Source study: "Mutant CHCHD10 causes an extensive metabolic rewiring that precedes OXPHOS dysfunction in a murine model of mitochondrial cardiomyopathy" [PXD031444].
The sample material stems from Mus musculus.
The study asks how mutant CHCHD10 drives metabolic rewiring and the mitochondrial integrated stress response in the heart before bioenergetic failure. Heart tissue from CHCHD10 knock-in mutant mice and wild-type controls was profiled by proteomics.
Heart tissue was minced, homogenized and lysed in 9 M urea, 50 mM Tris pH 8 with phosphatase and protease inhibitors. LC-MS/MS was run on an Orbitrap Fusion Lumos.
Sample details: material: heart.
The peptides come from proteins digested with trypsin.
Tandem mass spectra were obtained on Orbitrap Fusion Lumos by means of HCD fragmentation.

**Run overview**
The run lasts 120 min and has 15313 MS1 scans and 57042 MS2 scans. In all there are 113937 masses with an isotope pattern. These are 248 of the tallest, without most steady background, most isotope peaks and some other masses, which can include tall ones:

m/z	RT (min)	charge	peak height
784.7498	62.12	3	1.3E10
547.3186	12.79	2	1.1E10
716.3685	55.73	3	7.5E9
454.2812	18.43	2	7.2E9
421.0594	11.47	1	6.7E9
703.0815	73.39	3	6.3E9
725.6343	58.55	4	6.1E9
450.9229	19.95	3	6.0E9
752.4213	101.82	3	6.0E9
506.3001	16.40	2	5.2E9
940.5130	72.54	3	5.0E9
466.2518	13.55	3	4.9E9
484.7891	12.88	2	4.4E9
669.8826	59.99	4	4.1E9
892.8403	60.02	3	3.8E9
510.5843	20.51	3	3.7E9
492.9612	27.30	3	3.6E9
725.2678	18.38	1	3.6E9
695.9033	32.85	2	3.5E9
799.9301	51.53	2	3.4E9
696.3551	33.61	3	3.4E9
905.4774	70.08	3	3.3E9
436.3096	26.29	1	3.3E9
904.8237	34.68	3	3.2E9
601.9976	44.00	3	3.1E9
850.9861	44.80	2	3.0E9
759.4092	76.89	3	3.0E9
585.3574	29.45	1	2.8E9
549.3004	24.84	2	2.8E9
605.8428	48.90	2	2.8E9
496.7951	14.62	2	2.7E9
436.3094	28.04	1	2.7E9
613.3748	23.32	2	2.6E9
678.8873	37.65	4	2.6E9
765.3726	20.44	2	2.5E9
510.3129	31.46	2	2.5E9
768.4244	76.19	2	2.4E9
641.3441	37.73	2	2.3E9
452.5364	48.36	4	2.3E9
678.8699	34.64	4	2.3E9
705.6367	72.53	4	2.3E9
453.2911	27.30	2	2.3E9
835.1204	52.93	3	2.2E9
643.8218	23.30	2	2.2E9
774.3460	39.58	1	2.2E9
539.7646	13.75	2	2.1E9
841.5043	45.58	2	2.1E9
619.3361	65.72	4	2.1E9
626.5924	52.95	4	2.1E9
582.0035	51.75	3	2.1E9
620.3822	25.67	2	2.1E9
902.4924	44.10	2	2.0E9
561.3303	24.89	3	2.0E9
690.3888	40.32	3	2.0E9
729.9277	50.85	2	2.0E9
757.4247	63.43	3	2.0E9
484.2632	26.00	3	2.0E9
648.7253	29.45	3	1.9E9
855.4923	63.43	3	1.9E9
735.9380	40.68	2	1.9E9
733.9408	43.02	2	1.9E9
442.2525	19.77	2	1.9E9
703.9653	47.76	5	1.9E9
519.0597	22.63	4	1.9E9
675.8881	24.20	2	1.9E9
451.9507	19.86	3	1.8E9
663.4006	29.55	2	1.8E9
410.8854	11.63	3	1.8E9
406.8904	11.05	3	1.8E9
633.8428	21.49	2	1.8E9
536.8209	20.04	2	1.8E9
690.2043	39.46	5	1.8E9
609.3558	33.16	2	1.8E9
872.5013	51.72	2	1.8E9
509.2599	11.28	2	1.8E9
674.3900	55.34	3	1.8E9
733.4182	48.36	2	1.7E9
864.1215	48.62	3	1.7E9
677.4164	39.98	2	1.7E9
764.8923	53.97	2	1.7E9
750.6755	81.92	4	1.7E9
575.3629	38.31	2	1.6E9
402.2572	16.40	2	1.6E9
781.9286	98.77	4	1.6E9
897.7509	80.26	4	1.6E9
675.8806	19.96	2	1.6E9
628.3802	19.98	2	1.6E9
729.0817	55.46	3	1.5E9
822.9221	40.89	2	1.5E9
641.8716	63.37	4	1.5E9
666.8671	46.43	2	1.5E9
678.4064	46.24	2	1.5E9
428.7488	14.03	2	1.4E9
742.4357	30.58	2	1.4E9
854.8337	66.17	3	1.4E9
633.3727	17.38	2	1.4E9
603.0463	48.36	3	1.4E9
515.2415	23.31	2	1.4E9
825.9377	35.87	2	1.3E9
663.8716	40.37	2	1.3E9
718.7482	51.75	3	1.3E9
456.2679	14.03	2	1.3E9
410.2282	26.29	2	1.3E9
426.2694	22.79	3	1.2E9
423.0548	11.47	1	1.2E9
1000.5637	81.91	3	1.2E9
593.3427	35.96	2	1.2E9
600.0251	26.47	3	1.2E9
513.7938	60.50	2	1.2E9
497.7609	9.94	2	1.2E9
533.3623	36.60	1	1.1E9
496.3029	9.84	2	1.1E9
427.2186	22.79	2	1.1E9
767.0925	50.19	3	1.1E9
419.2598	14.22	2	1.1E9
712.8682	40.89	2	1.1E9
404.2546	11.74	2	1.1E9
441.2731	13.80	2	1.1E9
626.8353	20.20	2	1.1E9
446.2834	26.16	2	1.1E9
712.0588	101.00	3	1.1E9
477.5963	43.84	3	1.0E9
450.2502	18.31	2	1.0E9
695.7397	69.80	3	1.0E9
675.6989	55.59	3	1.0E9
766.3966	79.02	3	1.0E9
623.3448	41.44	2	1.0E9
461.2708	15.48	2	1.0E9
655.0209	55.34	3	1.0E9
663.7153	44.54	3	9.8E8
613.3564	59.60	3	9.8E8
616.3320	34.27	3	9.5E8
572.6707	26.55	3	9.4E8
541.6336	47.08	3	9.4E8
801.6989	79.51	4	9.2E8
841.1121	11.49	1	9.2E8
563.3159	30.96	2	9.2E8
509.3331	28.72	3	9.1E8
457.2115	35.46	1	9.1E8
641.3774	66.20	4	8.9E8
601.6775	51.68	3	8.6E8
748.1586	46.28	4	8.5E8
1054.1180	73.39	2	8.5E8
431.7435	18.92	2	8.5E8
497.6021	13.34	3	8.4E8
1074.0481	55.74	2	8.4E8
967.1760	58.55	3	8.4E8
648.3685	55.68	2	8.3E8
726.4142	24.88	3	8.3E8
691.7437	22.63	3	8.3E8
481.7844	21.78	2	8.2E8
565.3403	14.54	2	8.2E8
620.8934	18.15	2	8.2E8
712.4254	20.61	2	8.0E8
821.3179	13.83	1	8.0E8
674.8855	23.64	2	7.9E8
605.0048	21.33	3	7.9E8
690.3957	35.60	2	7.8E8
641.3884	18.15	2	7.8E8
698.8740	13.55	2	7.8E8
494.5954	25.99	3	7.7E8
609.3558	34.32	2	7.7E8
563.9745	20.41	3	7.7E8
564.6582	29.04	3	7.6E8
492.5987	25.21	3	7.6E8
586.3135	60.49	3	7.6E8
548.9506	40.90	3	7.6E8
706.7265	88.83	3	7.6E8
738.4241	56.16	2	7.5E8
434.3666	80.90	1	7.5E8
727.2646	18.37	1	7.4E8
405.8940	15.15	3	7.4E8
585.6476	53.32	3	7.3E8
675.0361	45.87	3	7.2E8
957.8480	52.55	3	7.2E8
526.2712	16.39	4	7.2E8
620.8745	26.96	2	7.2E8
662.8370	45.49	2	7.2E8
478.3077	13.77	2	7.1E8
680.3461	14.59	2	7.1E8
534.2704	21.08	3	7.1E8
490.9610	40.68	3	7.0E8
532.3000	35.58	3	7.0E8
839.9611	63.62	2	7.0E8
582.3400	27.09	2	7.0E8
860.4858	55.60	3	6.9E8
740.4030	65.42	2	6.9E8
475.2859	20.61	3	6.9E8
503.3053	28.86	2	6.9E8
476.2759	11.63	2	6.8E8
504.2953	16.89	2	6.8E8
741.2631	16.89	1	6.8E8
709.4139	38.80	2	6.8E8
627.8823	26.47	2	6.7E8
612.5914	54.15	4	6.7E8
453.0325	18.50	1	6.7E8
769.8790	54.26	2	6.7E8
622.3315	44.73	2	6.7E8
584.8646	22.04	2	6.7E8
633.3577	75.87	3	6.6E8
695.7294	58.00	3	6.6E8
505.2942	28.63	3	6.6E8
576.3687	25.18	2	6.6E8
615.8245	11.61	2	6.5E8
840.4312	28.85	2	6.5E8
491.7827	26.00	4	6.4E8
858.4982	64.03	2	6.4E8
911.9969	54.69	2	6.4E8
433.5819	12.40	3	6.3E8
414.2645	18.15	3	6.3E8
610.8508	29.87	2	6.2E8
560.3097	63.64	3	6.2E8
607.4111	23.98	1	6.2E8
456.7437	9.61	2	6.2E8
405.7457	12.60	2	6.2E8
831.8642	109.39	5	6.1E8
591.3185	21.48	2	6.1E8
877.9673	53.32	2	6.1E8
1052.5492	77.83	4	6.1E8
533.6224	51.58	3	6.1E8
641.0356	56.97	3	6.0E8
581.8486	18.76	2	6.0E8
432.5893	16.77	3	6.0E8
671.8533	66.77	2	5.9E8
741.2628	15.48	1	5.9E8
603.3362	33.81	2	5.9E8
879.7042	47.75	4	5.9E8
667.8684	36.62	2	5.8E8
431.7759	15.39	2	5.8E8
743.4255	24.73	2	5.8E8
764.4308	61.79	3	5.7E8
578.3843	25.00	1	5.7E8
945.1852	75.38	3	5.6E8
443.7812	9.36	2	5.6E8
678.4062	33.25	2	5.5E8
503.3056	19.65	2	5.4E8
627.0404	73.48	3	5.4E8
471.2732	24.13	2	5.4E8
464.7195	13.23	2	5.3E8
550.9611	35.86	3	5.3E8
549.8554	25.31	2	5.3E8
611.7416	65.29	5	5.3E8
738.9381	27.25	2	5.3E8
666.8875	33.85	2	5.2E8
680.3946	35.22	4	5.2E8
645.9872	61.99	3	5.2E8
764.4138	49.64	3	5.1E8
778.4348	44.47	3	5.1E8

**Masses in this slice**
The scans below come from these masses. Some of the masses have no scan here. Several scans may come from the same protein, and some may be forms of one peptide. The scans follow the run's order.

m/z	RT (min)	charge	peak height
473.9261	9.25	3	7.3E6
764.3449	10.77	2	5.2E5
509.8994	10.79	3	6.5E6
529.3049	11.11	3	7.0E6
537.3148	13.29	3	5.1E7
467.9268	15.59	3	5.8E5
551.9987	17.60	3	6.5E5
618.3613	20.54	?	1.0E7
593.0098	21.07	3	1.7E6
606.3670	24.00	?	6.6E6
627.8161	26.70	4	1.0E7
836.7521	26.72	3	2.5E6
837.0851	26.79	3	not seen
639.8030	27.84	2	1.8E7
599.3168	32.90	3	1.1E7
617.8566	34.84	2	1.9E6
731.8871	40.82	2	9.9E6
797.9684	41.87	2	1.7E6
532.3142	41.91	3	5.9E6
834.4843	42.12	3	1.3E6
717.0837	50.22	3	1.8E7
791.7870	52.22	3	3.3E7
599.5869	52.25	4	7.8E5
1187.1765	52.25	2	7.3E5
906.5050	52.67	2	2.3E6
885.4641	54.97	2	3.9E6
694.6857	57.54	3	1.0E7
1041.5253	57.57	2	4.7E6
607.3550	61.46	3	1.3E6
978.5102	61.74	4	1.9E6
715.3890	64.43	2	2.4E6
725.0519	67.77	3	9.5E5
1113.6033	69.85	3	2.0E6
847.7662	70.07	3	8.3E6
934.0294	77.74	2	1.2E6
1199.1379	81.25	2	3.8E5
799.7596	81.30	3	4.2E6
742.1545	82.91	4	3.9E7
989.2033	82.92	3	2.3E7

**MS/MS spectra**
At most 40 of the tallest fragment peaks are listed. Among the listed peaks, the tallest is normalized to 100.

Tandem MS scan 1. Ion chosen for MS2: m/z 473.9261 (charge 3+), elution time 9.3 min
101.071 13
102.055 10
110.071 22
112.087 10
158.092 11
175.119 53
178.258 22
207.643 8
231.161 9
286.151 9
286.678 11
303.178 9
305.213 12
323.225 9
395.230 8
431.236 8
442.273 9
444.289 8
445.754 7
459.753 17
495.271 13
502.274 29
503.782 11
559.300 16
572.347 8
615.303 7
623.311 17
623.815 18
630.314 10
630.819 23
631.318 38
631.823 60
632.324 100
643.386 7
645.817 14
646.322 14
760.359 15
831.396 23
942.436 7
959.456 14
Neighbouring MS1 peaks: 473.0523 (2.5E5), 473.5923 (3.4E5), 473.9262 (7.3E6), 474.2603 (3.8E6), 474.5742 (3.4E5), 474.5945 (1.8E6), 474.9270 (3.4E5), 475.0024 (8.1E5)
Match: [TMTpro]-RQAEEAQQR
Confidence: almost certain
Peak identities: imm Q at 101.071; imm E at 102.055; imm R-NH3 at 112.087; y1-NH3+ at 158.092; y1+ at 175.119; b1++ at 231.161; y2-NH3+ at 286.151; b2-NH3++ at 286.678; y2+ at 303.178; whole tag at 305.213; b4++ at 395.230; y3+ at 431.236; b5++ at 459.753; b6++ at 495.271; y4+ at 502.274; b7++ at 559.300; b2-NH3+ at 572.347; y5+ at 631.318; b3-NH3+ at 643.386; y6+ at 760.359; y7+ at 831.396; y8-NH3+ at 942.436; y8+ at 959.456

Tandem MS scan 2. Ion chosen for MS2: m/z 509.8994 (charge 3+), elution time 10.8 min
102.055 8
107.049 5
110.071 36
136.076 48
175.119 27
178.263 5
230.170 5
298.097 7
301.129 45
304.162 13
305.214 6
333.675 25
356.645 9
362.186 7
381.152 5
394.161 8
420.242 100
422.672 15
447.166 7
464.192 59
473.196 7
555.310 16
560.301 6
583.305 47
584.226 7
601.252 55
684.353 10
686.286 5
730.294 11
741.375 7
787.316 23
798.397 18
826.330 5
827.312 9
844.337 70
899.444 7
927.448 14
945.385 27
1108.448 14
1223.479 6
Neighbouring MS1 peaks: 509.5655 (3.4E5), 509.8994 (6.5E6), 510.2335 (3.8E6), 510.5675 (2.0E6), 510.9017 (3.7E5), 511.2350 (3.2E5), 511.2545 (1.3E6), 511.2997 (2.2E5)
Match: [TMTpro]-DYTGGEHC[Carbamidomethyl]ER
Confidence: almost certain
Peak identities: imm E at 102.055; imm H at 110.071; imm Y at 136.076; y1+ at 175.119; internal-HC[Carbamidomethyl] at 298.097; y4++ at 301.129; y2+ at 304.162; whole tag at 305.214; y5-H2O++ at 356.645; internal-GGEH at 381.152; y6++ at 394.161; b1+ at 420.242; y7++ at 422.672; y3-NH3+ at 447.166; y3+ at 464.192; y8++ at 473.196; a2+ at 555.310; b2+ at 583.305; y4-NH3+ at 584.226; y4+ at 601.252; b3+ at 684.353; y5+ at 730.294; b4+ at 741.375; y6+ at 787.316; b5+ at 798.397; y7-H2O+ at 826.330; y7-NH3+ at 827.312; y7+ at 844.337; y8+ at 945.385; y9+ at 1108.448

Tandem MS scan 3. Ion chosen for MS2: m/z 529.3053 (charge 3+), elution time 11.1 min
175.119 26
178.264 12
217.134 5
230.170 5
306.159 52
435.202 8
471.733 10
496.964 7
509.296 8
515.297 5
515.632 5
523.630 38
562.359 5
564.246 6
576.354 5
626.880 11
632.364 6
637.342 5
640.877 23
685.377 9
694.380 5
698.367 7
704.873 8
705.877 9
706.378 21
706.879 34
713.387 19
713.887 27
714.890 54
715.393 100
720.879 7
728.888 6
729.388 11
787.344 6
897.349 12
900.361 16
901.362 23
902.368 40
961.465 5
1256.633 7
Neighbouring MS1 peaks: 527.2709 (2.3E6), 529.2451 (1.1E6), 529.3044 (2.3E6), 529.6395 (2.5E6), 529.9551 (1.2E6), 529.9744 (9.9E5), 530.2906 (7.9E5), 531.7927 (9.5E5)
Match: [TMTpro]-K[TMTpro]REEEMR
Confidence: almost certain
Peak identities: y1+ at 175.119; y2+ at 306.159; y3+ at 435.202; precursor-NH3+++ at 523.630; y4+ at 564.246; b4++ at 576.354; b5-NH3++ at 632.364; b5++ at 640.877

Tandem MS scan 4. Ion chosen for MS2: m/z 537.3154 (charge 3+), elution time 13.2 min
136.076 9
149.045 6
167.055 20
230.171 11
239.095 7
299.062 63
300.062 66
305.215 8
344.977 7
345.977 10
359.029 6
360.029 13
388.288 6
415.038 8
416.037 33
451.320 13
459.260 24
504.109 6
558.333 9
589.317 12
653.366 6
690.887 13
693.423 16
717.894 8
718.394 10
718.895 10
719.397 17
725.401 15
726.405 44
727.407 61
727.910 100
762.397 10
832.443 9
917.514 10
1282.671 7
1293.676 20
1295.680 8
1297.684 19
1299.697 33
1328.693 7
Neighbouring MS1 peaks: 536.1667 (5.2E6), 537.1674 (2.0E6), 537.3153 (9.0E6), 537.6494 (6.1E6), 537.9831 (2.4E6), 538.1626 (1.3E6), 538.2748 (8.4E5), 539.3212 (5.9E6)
Match: [TMTpro]-NRINDNQK[TMTpro]
Confidence: highly likely
Peak identities: whole tag at 305.215; y1+ at 451.320; b5++ at 459.260; b2-NH3+ at 558.333; y3+ at 693.423; b5+ at 917.514

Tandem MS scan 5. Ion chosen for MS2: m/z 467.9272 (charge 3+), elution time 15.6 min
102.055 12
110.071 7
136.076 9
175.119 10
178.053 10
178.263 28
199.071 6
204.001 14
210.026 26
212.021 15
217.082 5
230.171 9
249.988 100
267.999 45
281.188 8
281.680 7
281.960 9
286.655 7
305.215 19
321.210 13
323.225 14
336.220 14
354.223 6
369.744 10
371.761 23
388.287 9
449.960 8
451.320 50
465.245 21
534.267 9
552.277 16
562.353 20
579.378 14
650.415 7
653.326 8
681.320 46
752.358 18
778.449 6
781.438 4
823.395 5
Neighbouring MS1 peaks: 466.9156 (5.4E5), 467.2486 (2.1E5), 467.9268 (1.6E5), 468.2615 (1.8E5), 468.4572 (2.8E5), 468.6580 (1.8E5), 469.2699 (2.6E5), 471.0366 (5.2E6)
Match: [TMTpro]-C[Carbamidomethyl]SEAAQK[TMTpro]
Confidence: almost certain
Peak identities: imm E at 102.055; y2-NH3++ at 281.680; whole tag at 305.215; y1+ at 451.320; b1+ at 465.245; b2-H2O+ at 534.267; b2+ at 552.277; y2-NH3+ at 562.353; y2+ at 579.378; y3+ at 650.415; a3+ at 653.326; b3+ at 681.320; b4+ at 752.358; b5+ at 823.395

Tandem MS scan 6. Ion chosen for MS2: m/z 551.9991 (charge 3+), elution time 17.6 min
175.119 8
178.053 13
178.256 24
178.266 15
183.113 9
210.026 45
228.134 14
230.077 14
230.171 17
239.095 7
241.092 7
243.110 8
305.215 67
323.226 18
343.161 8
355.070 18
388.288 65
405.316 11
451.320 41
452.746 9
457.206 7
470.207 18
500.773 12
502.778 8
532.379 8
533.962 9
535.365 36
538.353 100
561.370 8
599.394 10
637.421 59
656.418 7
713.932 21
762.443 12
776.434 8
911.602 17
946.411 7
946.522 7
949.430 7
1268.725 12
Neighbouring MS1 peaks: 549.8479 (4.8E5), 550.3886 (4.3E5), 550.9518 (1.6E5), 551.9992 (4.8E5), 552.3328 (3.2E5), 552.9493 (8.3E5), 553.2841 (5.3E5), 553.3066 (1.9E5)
Match: INDNQK[TMTpro]VSK[TMTpro]
Confidence: almost certain
Peak identities: b2+ at 228.134; internal-ND at 230.077; internal-NQ at 243.110; whole tag at 305.215; b3+ at 343.161; y1+ at 451.320; b4+ at 457.206; b6-NH3++ at 500.773; internal-K[TMTpro]V at 532.379; y4++ at 535.365; y2+ at 538.353; internal-QK[TMTpro] at 561.370; y5++ at 599.394; y3+ at 637.421; y6++ at 656.418; y7++ at 713.932; y8-NH3++ at 762.443

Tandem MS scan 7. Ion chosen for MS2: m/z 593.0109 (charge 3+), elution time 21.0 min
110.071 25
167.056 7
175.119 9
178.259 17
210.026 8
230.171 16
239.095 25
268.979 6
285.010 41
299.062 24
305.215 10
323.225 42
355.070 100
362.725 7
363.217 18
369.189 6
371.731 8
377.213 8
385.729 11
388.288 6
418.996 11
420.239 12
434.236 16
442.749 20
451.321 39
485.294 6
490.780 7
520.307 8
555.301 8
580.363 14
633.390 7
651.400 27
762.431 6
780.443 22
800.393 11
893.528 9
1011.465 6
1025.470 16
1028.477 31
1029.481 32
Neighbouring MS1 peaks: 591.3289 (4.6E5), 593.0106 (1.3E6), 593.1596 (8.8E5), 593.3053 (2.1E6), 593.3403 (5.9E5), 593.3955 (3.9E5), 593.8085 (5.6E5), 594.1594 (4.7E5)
Match: [TMTpro]-QSIHNLEAEK[TMTpro]
Confidence: almost certain
Peak identities: imm H at 110.071; whole tag at 305.215; b4-NH3++ at 377.213; b4++ at 385.729; b5-NH3++ at 434.236; b5++ at 442.749; y1+ at 451.321; b6-NH3++ at 490.780; b2+ at 520.307; b7-NH3++ at 555.301; y2+ at 580.363; b3+ at 633.390; y3+ at 651.400; y4-H2O+ at 762.431; y4+ at 780.443; y5+ at 893.528

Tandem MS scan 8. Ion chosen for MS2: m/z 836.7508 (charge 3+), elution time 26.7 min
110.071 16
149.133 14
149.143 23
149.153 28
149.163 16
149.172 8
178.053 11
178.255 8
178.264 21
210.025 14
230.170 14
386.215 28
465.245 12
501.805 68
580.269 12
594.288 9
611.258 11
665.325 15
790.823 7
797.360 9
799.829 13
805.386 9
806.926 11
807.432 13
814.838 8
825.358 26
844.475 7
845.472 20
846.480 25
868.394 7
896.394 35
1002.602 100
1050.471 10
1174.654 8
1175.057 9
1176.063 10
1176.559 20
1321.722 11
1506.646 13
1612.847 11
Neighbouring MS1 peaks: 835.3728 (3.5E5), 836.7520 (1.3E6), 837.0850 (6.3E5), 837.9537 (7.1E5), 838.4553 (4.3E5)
Match: [TMTpro]-C[Carbamidomethyl]EAC[Carbamidomethyl]APGHFGDPSK[TMTpro]PGGR
Confidence: almost certain
Peak identities: imm H at 110.071; y4+ at 386.215; b1+ at 465.245; y7++ at 501.805; b2+ at 594.288; internal-PGHFGD at 611.258; b3+ at 665.325; a4+ at 797.360; y13++ at 806.926; y13++ isotope at 807.432; b4+ at 825.358; a5+ at 868.394; b5+ at 896.394; y7+ at 1002.602; b7+ at 1050.471; y9+ at 1174.654; y10+ at 1321.722; b11+ at 1506.646; y13+ at 1612.847

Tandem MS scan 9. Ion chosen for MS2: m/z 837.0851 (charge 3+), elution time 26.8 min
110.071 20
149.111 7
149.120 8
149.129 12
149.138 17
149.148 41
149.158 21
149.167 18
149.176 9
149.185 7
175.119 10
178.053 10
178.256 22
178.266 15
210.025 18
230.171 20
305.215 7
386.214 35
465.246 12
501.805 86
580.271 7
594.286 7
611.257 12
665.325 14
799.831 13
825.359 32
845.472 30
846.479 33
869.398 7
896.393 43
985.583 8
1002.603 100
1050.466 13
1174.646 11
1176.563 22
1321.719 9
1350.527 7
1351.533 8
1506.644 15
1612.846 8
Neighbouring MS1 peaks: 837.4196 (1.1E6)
Match: [TMTpro]-C[Carbamidomethyl]EAC[Carbamidomethyl]APGHFGDPSK[TMTpro]PGGR with an M+1 precursor
Confidence: almost certain
Peak identities: imm H at 110.071; y1+ at 175.119; whole tag at 305.215; y4+ at 386.214; b1+ at 465.246; y7++ at 501.805; b2+ at 594.286; internal-PGHFGD at 611.257; b3+ at 665.325; b4+ at 825.359; b5+ at 896.393; y7-NH3+ at 985.583; y7+ at 1002.603; b7+ at 1050.466; y9+ at 1174.646; y10+ at 1321.719; b11+ at 1506.644; y13+ at 1612.846

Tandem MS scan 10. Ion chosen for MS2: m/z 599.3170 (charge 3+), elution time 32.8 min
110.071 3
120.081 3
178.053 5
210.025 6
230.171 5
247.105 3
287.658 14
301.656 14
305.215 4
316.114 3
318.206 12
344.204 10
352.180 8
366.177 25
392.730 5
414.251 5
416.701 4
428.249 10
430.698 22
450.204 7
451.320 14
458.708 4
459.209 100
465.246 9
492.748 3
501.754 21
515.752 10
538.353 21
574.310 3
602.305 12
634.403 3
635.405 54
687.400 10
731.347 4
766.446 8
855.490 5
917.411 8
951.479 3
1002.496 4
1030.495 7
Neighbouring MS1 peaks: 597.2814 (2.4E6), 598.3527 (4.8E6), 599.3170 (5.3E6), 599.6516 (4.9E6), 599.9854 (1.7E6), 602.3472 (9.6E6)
Match: [TMTpro]-C[Carbamidomethyl]HEEGLMPSK[TMTpro]
Confidence: almost certain
Peak identities: imm H at 110.071; b2++ at 301.656; whole tag at 305.215; internal-EEG at 316.114; y3++ at 318.206; b3++ at 366.177; b4++ at 430.698; b5-H2O++ at 450.204; y1+ at 451.320; b5++ at 459.209; b1+ at 465.246; b6++ at 515.752; y2+ at 538.353; a2+ at 574.310; b2+ at 602.305; y3+ at 635.405; b3+ at 731.347; y4+ at 766.446; b5+ at 917.411; a6+ at 1002.496; b6+ at 1030.495

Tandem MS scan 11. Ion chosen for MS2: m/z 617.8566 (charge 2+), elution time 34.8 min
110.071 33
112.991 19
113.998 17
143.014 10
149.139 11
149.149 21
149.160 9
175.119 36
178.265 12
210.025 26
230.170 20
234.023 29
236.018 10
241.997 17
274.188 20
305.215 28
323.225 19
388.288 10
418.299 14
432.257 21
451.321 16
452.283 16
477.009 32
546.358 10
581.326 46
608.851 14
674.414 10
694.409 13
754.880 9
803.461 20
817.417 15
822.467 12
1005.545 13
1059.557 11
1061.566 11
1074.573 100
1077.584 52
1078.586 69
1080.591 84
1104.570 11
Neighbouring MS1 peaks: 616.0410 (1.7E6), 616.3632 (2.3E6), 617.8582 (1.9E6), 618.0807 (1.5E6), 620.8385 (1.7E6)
Match: [TMTpro]-LQQELSGR
Confidence: highly likely
Peak identities: y1+ at 175.119; whole tag at 305.215; b1+ at 418.299; y4+ at 432.257; b2+ at 546.358; precursor-H2O++ at 608.851; b3+ at 674.414; b4+ at 803.461; y7+ at 817.417

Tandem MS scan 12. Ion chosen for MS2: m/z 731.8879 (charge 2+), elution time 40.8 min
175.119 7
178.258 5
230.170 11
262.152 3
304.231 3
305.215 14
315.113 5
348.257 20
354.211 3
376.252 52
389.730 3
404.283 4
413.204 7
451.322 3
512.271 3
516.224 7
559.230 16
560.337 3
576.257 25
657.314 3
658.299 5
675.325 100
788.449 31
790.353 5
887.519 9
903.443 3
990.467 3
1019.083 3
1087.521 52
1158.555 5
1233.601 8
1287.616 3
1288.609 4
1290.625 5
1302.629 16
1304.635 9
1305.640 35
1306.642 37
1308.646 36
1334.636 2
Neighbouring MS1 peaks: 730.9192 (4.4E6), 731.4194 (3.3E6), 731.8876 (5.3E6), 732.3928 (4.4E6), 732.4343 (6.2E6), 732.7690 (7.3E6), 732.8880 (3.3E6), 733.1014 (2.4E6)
Match: [TMTpro]-APSLDVPGC[Carbamidomethyl]SR
Confidence: almost certain
Peak identities: y1+ at 175.119; y2+ at 262.152; whole tag at 305.215; internal-PGC[Carbamidomethyl] at 315.113; a1+ at 348.257; b1+ at 376.252; internal-PSLD at 413.204; internal-PSLDV at 512.271; y5-NH3+ at 559.230; b3+ at 560.337; y5+ at 576.257; y6-H2O+ at 657.314; y6-NH3+ at 658.299; y6+ at 675.325; b5+ at 788.449; y7+ at 790.353; b6+ at 887.519; y8+ at 903.443; y9+ at 990.467; y10+ at 1087.521

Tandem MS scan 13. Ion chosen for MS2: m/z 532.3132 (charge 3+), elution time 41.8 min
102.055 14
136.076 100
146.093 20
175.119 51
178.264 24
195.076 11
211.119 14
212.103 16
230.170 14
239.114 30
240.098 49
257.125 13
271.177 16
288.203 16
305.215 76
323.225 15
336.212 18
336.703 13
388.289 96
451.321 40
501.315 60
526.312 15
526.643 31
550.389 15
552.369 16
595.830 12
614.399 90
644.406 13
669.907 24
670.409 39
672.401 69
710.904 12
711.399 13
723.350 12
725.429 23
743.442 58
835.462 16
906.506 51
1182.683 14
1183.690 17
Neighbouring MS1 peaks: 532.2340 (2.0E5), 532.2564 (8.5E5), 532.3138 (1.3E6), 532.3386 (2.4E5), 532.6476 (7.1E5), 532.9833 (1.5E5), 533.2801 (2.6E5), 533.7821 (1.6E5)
Match: QQK[TMTpro]YEINVLR
Confidence: almost certain
Peak identities: imm E at 102.055; imm Y at 136.076; y1+ at 175.119; b2-H2O+ at 239.114; b2-NH3+ at 240.098; b2+ at 257.125; y2-NH3+ at 271.177; y2+ at 288.203; whole tag at 305.215; b3-H2O++ at 336.212; b3-NH3++ at 336.703; y4+ at 501.315; precursor-H2O+++ at 526.312; precursor-NH3+++ at 526.643; b7-H2O++ at 595.830; y5+ at 614.399; y8++ at 669.907; b3-NH3+ at 672.401; b9++ at 710.904; y6-H2O+ at 725.429; y6+ at 743.442; b4-NH3+ at 835.462; y7+ at 906.506

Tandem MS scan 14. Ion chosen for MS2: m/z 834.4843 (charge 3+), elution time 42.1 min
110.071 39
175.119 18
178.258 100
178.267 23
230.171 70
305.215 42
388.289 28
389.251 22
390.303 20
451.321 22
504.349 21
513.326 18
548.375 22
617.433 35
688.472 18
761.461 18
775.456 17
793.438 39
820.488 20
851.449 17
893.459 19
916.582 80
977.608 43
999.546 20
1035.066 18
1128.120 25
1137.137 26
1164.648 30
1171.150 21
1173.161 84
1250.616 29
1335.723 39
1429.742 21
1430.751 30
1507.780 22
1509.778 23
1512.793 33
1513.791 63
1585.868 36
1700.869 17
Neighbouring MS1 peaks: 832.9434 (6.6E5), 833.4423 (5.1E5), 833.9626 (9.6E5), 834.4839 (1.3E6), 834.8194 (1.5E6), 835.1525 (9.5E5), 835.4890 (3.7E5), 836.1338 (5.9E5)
Match: K[TMTpro]ALAIDHLNEDQLREK[TMTpro]
Confidence: highly likely
Also possible: [TMTpro]-KALAIDHLNEDQLREK[TMTpro] (less likely)
Too few site-determining ions to place the modification firmly.
Peak identities (top candidate): imm H at 110.071; whole tag at 305.215; y1+ at 451.321; b2+ at 504.349; b3+ at 617.433; b4+ at 688.472; y10++ at 793.438; b6+ at 916.582; y5+ at 977.608; y14++ at 999.546; y15++ at 1035.066; y8+ at 1335.723; y10+ at 1585.868

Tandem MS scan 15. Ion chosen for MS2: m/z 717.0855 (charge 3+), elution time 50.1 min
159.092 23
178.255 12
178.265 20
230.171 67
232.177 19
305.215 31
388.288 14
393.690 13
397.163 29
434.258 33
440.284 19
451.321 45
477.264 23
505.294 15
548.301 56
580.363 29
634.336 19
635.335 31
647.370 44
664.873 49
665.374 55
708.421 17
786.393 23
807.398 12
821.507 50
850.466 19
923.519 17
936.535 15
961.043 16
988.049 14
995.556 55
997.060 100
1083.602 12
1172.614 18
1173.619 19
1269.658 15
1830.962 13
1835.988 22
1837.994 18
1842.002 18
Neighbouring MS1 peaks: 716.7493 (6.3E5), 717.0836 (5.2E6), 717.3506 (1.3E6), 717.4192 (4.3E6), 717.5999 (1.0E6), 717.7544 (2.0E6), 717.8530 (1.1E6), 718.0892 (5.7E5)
Match: [TMTpro]-EAEK[TMTpro]FDLQEK[TMTpro]
Confidence: almost certain
Peak identities: whole tag at 305.215; b1+ at 434.258; y1+ at 451.321; b2+ at 505.294; y2+ at 580.363; b3+ at 634.336; b6++ at 664.873; b6++ isotope at 665.374; y3+ at 708.421; y4+ at 821.507; y5+ at 936.535; y6+ at 1083.602

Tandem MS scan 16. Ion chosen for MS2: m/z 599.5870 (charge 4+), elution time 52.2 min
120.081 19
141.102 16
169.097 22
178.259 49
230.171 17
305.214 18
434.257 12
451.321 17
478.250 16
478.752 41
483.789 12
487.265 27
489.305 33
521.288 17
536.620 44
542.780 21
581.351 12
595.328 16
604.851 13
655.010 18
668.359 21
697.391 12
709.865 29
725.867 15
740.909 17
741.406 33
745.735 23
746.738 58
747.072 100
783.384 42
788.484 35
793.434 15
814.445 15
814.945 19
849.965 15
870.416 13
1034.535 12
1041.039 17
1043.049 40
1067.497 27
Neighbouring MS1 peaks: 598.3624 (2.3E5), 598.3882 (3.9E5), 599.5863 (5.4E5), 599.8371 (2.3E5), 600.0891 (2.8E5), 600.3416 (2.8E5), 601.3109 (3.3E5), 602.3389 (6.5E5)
Match: unassigned

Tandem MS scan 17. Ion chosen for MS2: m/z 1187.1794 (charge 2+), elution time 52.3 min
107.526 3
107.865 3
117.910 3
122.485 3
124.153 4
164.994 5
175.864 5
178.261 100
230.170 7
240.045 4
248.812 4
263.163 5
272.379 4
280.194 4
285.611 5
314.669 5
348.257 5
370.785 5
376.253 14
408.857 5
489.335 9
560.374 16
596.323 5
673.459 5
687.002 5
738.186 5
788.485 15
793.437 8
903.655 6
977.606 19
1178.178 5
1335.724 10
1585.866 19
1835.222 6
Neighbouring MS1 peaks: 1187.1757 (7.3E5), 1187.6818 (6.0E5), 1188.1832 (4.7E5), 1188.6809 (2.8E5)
Relative to scan 14, this peptide measures about 128.09 Da lighter. The peaks in common include that scan's y5+, y8+, y10+ and y10++. Shifted by that mass: scan 14's b2+ to 376.253 (b1+ here), b3+ to 489.335 (b2+ here), b4+ to 560.374 (b3+ here), b6+ to 788.485 (b5+ here).
Match: [TMTpro]-ALAIDHLNEDQLREK[TMTpro]
Confidence: almost certain
Peak identities: a1+ at 348.257; b1+ at 376.253; b2+ at 489.335; b3+ at 560.374; b4+ at 673.459; b5+ at 788.485; y10++ at 793.437; y5+ at 977.606; precursor-H2O++ at 1178.178; y8+ at 1335.724; y10+ at 1585.866

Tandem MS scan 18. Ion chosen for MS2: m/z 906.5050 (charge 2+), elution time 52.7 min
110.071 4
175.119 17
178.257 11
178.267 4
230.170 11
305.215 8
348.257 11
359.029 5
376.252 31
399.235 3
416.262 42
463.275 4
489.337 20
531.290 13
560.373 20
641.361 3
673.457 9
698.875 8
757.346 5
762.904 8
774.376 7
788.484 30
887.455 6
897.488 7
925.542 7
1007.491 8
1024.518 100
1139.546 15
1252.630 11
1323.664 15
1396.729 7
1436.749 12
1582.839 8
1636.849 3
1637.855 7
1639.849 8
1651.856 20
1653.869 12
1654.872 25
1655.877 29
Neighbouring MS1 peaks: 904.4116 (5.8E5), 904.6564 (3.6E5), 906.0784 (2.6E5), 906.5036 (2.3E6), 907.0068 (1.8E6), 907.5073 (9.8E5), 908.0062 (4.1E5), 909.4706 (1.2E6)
Compared with scan 17, this peptide measures about 561.35 Da lighter. The peaks in common include that scan's b1+, b2+, b3+, b4+ and b5+. Shifted by that mass: that scan's y5+ to 416.262 (y3+ here), y8+ to 774.376 (y6+ here), y10+ to 1024.518 (y8+ here).
Match: [TMTpro]-ALAIDHLNEDQLR
Confidence: almost certain
Peak identities: imm H at 110.071; y1+ at 175.119; whole tag at 305.215; a1+ at 348.257; b1+ at 376.252; y3-NH3+ at 399.235; y3+ at 416.262; b6++ at 463.275; b2+ at 489.337; y4+ at 531.290; b3+ at 560.373; b9++ at 641.361; b4+ at 673.457; b10++ at 698.875; y6-NH3+ at 757.346; b11++ at 762.904; y6+ at 774.376; b5+ at 788.484; y7+ at 887.455; precursor-H2O++ at 897.488; b6+ at 925.542; y8-NH3+ at 1007.491; y8+ at 1024.518; y9+ at 1139.546; y10+ at 1252.630; y11+ at 1323.664; b10+ at 1396.729; y12+ at 1436.749

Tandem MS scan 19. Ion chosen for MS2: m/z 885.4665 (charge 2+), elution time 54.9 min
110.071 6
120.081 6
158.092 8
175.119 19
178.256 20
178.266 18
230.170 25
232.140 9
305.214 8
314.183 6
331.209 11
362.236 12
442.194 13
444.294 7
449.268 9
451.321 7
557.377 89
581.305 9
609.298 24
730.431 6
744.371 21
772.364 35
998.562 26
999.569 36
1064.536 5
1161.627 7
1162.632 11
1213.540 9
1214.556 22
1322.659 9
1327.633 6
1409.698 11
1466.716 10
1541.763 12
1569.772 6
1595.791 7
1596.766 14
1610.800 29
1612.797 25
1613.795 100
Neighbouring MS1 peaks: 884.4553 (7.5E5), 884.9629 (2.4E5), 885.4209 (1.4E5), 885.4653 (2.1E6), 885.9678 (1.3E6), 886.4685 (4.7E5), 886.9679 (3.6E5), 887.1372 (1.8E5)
Match: [TMTpro]-GSC[Carbamidomethyl]YPATGDLLVGR
Confidence: almost certain
Peak identities: y1-NH3+ at 158.092; y1+ at 175.119; y2+ at 232.140; whole tag at 305.214; y3-NH3+ at 314.183; y3+ at 331.209; b1+ at 362.236; internal-PATGD at 442.194; y4+ at 444.294; b2+ at 449.268; y5+ at 557.377; a3+ at 581.305; b3+ at 609.298; a4+ at 744.371; b4+ at 772.364; y10+ at 998.562; y11+ at 1161.627; b9+ at 1213.540

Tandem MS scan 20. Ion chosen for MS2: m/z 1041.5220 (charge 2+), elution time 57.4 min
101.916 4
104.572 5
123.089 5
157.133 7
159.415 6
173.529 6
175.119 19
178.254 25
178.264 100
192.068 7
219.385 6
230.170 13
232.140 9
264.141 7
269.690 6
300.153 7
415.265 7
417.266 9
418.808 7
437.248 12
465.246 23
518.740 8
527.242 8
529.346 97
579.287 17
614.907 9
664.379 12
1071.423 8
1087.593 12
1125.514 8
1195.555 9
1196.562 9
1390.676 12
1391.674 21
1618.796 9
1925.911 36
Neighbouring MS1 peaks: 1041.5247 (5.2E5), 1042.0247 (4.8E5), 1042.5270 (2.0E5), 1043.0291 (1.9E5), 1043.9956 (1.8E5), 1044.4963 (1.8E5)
Match: [TMTpro]-C[Carbamidomethyl]GGLGC[Carbamidomethyl]SGAAATADLALGR
Confidence: highly likely
Peak identities: y1+ at 175.119; y2+ at 232.140; internal-ADL at 300.153; a1+ at 437.248; b1+ at 465.246; y5+ at 529.346; b3+ at 579.287; b10+ at 1195.555; b10+ isotope at 1196.562; y15+ at 1390.676

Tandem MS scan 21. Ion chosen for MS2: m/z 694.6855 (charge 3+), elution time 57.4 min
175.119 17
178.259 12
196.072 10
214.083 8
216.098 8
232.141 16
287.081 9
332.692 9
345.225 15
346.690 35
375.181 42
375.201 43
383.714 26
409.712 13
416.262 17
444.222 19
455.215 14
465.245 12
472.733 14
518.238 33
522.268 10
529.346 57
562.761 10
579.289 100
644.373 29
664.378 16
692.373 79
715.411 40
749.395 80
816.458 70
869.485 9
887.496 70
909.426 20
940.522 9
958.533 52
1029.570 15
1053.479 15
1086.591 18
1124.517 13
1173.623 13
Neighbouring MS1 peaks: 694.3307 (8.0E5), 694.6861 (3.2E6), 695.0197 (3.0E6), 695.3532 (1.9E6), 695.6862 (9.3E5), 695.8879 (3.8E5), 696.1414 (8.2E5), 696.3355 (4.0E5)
Same neutral mass as scan 20, at another charge and at about the same time. Shared peaks include that scan's b1+, b3+, y1+, y2+ and y5+.
Match: [TMTpro]-C[Carbamidomethyl]GGLGC[Carbamidomethyl]SGAAATADLALGR
Confidence: almost certain
Peak identities: y1+ at 175.119; internal-SGA at 216.098; y2+ at 232.141; y3+ at 345.225; y4+ at 416.262; b1+ at 465.245; b2+ at 522.268; y5+ at 529.346; b3+ at 579.289; y6+ at 644.373; a4+ at 664.378; b4+ at 692.373; y7+ at 715.411; b5+ at 749.395; y8+ at 816.458; y9-H2O+ at 869.485; y9+ at 887.496; b6+ at 909.426; y10-H2O+ at 940.522; y10+ at 958.533; y11+ at 1029.570; b8+ at 1053.479; y12+ at 1086.591; b9+ at 1124.517; y13+ at 1173.623

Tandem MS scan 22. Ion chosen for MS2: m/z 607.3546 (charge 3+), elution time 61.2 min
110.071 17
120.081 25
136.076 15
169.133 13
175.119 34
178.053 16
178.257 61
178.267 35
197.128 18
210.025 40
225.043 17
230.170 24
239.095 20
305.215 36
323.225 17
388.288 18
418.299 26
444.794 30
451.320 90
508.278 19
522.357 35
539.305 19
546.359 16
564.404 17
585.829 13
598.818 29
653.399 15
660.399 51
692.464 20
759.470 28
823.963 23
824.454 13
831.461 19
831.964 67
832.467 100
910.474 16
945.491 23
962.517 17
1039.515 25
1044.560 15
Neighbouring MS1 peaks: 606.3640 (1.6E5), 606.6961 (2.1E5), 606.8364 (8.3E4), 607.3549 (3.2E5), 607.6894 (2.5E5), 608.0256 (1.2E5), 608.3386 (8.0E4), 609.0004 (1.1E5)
Match: [TMTpro]-IQNVVTSFAPQRR
Confidence: almost certain
Peak identities: imm F at 120.081; y1+ at 175.119; whole tag at 305.215; b1+ at 418.299; y4-NH3+ at 539.305; b2+ at 546.359; b3+ at 660.399; b4+ at 759.470; y8-NH3+ at 945.491; y8+ at 962.517; y9-NH3+ at 1044.560

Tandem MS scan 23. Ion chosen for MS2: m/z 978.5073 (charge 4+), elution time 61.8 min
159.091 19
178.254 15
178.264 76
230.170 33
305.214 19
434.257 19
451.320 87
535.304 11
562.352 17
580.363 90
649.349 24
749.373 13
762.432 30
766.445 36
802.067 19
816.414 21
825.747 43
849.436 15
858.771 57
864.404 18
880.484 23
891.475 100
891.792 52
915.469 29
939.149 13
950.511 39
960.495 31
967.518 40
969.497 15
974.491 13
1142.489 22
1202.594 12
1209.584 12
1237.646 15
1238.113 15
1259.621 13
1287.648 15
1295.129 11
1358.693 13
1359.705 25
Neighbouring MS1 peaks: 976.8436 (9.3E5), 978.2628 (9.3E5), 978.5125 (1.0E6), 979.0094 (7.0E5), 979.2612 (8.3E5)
Match: [TMTpro]-NSQDDYDEERK[TMTpro]TNLSAVVAAQSNWEK[TMTpro] with an M+1 precursor
Confidence: almost certain
Peak identities: imm W at 159.091; whole tag at 305.214; y1+ at 451.320; y2-H2O+ at 562.352; y2+ at 580.363; b4+ at 749.373; y3+ at 766.445; b15+++ at 802.067; b16+++ at 825.747; b17+++ at 858.771; b5+ at 864.404; y4+ at 880.484; b18+++ at 891.792; b19+++ at 915.469; b20+++ at 939.149; y5+ at 967.518; b7+ at 1142.489; b15++ at 1202.594; y8+ at 1237.646; b16++ at 1238.113; b17++ at 1287.648

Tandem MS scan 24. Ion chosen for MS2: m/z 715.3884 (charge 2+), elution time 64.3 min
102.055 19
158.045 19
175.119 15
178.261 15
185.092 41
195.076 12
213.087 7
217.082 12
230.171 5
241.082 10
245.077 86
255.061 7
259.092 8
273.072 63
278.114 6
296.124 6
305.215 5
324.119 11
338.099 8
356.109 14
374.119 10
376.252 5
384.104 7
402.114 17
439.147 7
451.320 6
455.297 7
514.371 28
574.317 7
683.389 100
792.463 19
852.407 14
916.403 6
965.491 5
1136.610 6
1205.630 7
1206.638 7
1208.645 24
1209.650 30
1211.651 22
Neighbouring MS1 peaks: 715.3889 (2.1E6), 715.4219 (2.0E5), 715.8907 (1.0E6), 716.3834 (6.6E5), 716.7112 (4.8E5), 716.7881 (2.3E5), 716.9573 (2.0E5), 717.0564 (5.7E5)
Match: [TMTpro]-AM[Oxidation]DYDLLLR
Confidence: highly likely
Peak identities: y1+ at 175.119; whole tag at 305.215; b1+ at 376.252; y4+ at 514.371; b3-CH4SO+ at 574.317; precursor-CH4SO++ at 683.389; y6+ at 792.463; b5-CH4SO+ at 852.407; b5+ at 916.403; b6-CH4SO+ at 965.491

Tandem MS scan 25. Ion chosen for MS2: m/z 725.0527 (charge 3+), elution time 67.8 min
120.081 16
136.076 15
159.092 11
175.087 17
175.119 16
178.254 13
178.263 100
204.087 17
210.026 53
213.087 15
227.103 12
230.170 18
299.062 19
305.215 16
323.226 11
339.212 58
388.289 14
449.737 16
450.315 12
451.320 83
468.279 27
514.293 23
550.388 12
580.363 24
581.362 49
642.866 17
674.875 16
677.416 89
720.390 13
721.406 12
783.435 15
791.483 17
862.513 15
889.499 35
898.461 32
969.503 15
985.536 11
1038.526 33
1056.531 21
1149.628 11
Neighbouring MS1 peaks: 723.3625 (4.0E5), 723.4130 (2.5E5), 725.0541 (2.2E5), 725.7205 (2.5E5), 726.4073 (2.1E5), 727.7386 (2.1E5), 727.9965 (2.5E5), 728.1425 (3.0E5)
Match: [TMTpro]-YLW[Oxidation]DASVEPDPEK[TMTpro]
Confidence: highly likely
Peak identities: imm Y at 136.076; imm W at 159.092; internal-PD at 213.087; internal-EP at 227.103; whole tag at 305.215; y3++ at 339.212; y1+ at 451.320; b1+ at 468.279; y2+ at 580.363; b2+ at 581.362; y3+ at 677.416; b3+ at 783.435; y5+ at 889.499; b4+ at 898.461; b5+ at 969.503; b6-H2O+ at 1038.526; b6+ at 1056.531

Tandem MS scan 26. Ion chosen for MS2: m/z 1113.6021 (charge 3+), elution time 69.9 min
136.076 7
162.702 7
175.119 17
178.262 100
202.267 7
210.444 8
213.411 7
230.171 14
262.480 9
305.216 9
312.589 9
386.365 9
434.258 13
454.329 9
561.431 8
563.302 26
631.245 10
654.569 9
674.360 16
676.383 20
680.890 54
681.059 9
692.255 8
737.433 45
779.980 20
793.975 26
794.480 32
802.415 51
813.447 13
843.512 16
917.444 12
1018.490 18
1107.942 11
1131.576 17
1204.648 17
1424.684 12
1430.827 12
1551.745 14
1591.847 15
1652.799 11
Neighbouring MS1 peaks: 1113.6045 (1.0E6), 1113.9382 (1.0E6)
Match: [TMTpro]-EEIHK[TMTpro]DLLVTGAYEITDQSGGAGGLR with an M+1 precursor
Confidence: almost certain
Peak identities: imm Y at 136.076; y1+ at 175.119; whole tag at 305.216; b1+ at 434.258; b2+ at 563.302; y8+ at 674.360; b3+ at 676.383; b6++ at 680.890; b7++ at 737.433; b8++ at 793.975; b8++ isotope at 794.480; y9+ at 802.415; b4+ at 813.447; b9++ at 843.512; y10+ at 917.444; y11+ at 1018.490; y12+ at 1131.576; y16+ at 1551.745; y17+ at 1652.799

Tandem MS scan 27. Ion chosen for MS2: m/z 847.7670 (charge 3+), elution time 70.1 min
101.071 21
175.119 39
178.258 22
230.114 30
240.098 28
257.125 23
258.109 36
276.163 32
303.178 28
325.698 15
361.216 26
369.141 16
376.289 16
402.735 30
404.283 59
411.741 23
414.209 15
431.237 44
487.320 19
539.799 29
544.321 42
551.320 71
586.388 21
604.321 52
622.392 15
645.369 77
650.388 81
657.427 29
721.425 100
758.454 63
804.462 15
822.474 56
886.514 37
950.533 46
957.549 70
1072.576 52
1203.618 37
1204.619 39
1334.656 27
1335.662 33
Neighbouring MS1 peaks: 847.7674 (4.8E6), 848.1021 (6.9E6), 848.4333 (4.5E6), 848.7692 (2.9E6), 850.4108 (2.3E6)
Match: [TMTpro]-VM[Oxidation]VATQQEMMDAQLTLQQR
Confidence: almost certain
Peak identities: imm Q at 101.071; y1+ at 175.119; internal-TQ at 230.114; internal-QE-H2O at 240.098; internal-QQ at 257.125; internal-QE at 258.109; y2+ at 303.178; a1+ at 376.289; b1+ at 404.283; y3-NH3+ at 414.209; y3+ at 431.237; b2-CH4SO+ at 487.320; y4+ at 544.321; b2+ at 551.320; b3-CH4SO+ at 586.388; a3+ at 622.392; y5+ at 645.369; b3+ at 650.388; b4-CH4SO+ at 657.427; b4+ at 721.425; y6+ at 758.454; b5-H2O+ at 804.462; b5+ at 822.474; y7+ at 886.514; b6+ at 950.533; y8+ at 957.549; y9+ at 1072.576; y10+ at 1203.618; y10+ isotope at 1204.619; y11+ at 1334.656; y11+ isotope at 1335.662

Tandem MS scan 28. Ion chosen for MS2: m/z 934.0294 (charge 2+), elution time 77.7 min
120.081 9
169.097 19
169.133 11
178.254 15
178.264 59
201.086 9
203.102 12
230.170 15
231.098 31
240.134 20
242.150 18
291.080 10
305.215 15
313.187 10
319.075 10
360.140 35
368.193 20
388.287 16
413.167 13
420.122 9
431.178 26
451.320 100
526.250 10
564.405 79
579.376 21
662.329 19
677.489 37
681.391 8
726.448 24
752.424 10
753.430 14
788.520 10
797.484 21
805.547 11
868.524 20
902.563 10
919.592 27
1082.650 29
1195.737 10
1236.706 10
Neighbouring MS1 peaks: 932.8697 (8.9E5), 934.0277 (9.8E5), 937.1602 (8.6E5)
Match: TEEALQLYNQIIK[TMTpro]
Confidence: almost certain
Peak identities: internal-EA at 201.086; a2+ at 203.102; b2+ at 231.098; internal-LQ at 242.150; whole tag at 305.215; internal-ALQ at 313.187; b3+ at 360.140; b4-H2O+ at 413.167; b4+ at 431.178; y1+ at 451.320; b5-H2O+ at 526.250; y2+ at 564.405; y3+ at 677.489; y4-NH3+ at 788.520; y4+ at 805.547; y5-NH3+ at 902.563; y5+ at 919.592; y6+ at 1082.650; y7+ at 1195.737

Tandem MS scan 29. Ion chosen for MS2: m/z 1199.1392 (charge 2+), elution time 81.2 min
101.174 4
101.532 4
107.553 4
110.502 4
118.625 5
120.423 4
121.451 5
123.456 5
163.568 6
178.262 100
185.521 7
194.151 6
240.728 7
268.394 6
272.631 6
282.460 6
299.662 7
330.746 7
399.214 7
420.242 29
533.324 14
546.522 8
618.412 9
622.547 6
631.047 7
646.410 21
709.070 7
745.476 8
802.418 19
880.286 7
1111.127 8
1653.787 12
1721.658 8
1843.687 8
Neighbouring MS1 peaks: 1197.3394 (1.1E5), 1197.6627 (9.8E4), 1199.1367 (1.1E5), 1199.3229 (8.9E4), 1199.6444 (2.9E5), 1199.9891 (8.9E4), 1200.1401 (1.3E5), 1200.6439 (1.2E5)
Match: [TMTpro]-DLLVTGAYEITDQSGGAGGLR
Confidence: highly likely
Peak identities: b1+ at 420.242; b2+ at 533.324; a3+ at 618.412; b3+ at 646.410; b4+ at 745.476; y9+ at 802.418

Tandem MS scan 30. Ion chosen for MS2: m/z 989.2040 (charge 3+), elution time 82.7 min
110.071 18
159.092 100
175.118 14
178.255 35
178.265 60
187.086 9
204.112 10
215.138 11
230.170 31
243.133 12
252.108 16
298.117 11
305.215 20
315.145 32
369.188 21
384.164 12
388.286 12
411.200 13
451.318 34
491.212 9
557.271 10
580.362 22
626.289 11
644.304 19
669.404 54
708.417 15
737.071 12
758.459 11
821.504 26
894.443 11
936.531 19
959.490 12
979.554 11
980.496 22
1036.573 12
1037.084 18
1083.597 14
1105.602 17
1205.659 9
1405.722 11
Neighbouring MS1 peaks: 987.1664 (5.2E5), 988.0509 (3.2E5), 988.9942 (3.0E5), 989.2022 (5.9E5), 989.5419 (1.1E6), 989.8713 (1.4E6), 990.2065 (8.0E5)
Compared with scan 15, this peptide measures about 816.36 Da heavier. Recurring here: that scan's y1+, y2+, y3+, y4+, y5+ and y6+.
Match: ELWQSIHNLEAEK[TMTpro]FDLQEK[TMTpro]
Confidence: almost certain
Peak identities: imm H at 110.071; imm W at 159.092; a2+ at 215.138; b2+ at 243.133; internal-HN at 252.108; whole tag at 305.215; internal-WQ at 315.145; b3-H2O+ at 411.200; y1+ at 451.318; b4+ at 557.271; y2+ at 580.362; b5-H2O+ at 626.289; b5+ at 644.304; y3+ at 708.417; y7++ at 758.459; y4+ at 821.504; b7+ at 894.443; y5+ at 936.531; y11++ at 979.554; y12++ at 1036.573; y6+ at 1083.597

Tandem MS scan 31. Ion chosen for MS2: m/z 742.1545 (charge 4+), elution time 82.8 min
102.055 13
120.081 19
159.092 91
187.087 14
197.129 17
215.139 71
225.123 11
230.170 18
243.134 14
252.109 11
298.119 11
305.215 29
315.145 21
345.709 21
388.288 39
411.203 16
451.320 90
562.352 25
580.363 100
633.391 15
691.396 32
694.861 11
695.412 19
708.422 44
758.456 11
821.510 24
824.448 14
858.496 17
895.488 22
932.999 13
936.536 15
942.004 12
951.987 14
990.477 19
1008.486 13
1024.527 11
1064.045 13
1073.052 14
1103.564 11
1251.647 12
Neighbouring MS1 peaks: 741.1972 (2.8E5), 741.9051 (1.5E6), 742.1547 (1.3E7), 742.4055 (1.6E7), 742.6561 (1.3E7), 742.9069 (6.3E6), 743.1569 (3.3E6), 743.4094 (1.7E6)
Same neutral mass as scan 30, at another charge and at about the same time. The peaks in common include scan 30's b2+, y1+, y2+, y3+, y4+, y5+ and y7++.
Match: ELWQSIHNLEAEK[TMTpro]FDLQEK[TMTpro]
Confidence: almost certain
Peak identities: a1+ at 102.055; imm F at 120.081; imm W at 159.092; a2+ at 215.139; b2-H2O+ at 225.123; b2+ at 243.134; internal-HN at 252.109; whole tag at 305.215; internal-WQ at 315.145; y3-H2O++ at 345.709; b3-H2O+ at 411.203; y1+ at 451.320; y2-H2O+ at 562.352; y2+ at 580.363; internal-AEK[TMTpro] at 633.391; y12+++ at 691.396; y3+ at 708.422; y7++ at 758.456; y4+ at 821.510; internal-EK[TMTpro]FD at 824.448; y9++ at 858.496; b13-H2O++ at 932.999; y5+ at 936.536; b13++ at 942.004; b8-H2O+ at 990.477; b8+ at 1008.486; b15-H2O++ at 1064.045; b15++ at 1073.052; b9-H2O+ at 1103.564

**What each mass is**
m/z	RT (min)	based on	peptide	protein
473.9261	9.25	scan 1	[TMTpro]-RQAEEAQQR	Lamb2
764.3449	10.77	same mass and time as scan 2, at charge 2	[TMTpro]-DYTGGEHC[Carbamidomethyl]ER	Lamb2
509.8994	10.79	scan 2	[TMTpro]-DYTGGEHC[Carbamidomethyl]ER	Lamb2
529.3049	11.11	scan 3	[TMTpro]-K[TMTpro]REEEMR	Tmed10
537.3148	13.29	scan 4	[TMTpro]-NRINDNQK[TMTpro]	Tnnt2
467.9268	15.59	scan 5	[TMTpro]-C[Carbamidomethyl]SEAAQK[TMTpro]	Hmox2 (or a close relative)
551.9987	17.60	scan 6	INDNQK[TMTpro]VSK[TMTpro]	Tnnt2
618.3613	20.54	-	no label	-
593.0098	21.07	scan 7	[TMTpro]-QSIHNLEAEK[TMTpro]	Tnnt2
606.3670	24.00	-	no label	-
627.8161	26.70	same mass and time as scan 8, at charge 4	[TMTpro]-C[Carbamidomethyl]EAC[Carbamidomethyl]APGHFGDPSK[TMTpro]PGGR	Lamb2
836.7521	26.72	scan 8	[TMTpro]-C[Carbamidomethyl]EAC[Carbamidomethyl]APGHFGDPSK[TMTpro]PGGR	Lamb2
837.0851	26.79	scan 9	[TMTpro]-C[Carbamidomethyl]EAC[Carbamidomethyl]APGHFGDPSK[TMTpro]PGGR with an M+1 precursor	Lamb2
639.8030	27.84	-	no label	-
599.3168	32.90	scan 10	[TMTpro]-C[Carbamidomethyl]HEEGLMPSK[TMTpro]	Lamb2
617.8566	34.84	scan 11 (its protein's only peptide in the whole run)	[TMTpro]-LQQELSGR	Rufy1 (rests on one peptide)
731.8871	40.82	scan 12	[TMTpro]-APSLDVPGC[Carbamidomethyl]SR	Lamb2
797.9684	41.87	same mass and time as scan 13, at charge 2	QQK[TMTpro]YEINVLR	Tnnt2
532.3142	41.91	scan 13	QQK[TMTpro]YEINVLR	Tnnt2
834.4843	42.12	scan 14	K[TMTpro]ALAIDHLNEDQLREK[TMTpro] (site uncertain)	Tnnt2
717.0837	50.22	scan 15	[TMTpro]-EAEK[TMTpro]FDLQEK[TMTpro]	Tnnt2
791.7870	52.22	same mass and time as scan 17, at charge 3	[TMTpro]-ALAIDHLNEDQLREK[TMTpro]	Tnnt2
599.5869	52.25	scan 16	no label	-
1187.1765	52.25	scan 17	[TMTpro]-ALAIDHLNEDQLREK[TMTpro]	Tnnt2
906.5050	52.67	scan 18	[TMTpro]-ALAIDHLNEDQLR	Tnnt2
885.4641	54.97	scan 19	[TMTpro]-GSC[Carbamidomethyl]YPATGDLLVGR	Lamb2
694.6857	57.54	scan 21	[TMTpro]-C[Carbamidomethyl]GGLGC[Carbamidomethyl]SGAAATADLALGR	Lamb2
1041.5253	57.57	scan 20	[TMTpro]-C[Carbamidomethyl]GGLGC[Carbamidomethyl]SGAAATADLALGR	Lamb2
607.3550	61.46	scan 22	[TMTpro]-IQNVVTSFAPQRR	Lamb2
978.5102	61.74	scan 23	[TMTpro]-NSQDDYDEERK[TMTpro]TNLSAVVAAQSNWEK[TMTpro] with an M+1 precursor	Srp72
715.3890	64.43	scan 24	[TMTpro]-AM[Oxidation]DYDLLLR	Lamb2
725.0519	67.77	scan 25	[TMTpro]-YLW[Oxidation]DASVEPDPEK[TMTpro]	Ndufb7
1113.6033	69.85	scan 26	[TMTpro]-EEIHK[TMTpro]DLLVTGAYEITDQSGGAGGLR with an M+1 precursor	Tmed10
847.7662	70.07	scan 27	[TMTpro]-VM[Oxidation]VATQQEMMDAQLTLQQR	Ndufb7
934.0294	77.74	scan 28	TEEALQLYNQIIK[TMTpro]	Srp72
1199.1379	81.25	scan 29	[TMTpro]-DLLVTGAYEITDQSGGAGGLR	Tmed10
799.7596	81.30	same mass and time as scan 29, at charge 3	[TMTpro]-DLLVTGAYEITDQSGGAGGLR	Tmed10
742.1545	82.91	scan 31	ELWQSIHNLEAEK[TMTpro]FDLQEK[TMTpro]	Tnnt2
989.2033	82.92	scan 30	ELWQSIHNLEAEK[TMTpro]FDLQEK[TMTpro]	Tnnt2

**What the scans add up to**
- Scans 1, 2, 8, 9, 10, 12, 19, 20, 21, 22 and 24: 9 peptides of Laminin subunit beta-2 (Lamb2, Q61292). These scans cover residues 37-61, 111-123, 621-629, 750-759, 899-908, 966-983, 1438-1456 and 1483-1491 of its 1799 residues.
- Scans 3, 26 and 29: 3 peptides of Transmembrane emp24 domain-containing protein 10 (Tmed10, Q9D1D4). These scans cover residues 46-71 and 170-176 of its 219 residues.
- Scans 4, 6, 7, 13, 14, 15, 17, 18, 30 and 31: 9 peptides of Troponin T, cardiac muscle (Tnnt2, P50752). These scans cover residues 230-245, 248-266 and 269-289 of its 301 residues.
- Scans 23 and 28: 2 peptides of Signal recognition particle subunit SRP72 (Srp72, F8VQC1). These scans cover residues 138-163 and 242-254 of its 671 residues.
- Scans 25 and 27: 2 peptides of NADH dehydrogenase [ubiquinone] 1 beta subcomplex subunit 7 (Ndufb7, Q9CR61). These scans cover residues 9-21 and 38-56 of its 137 residues.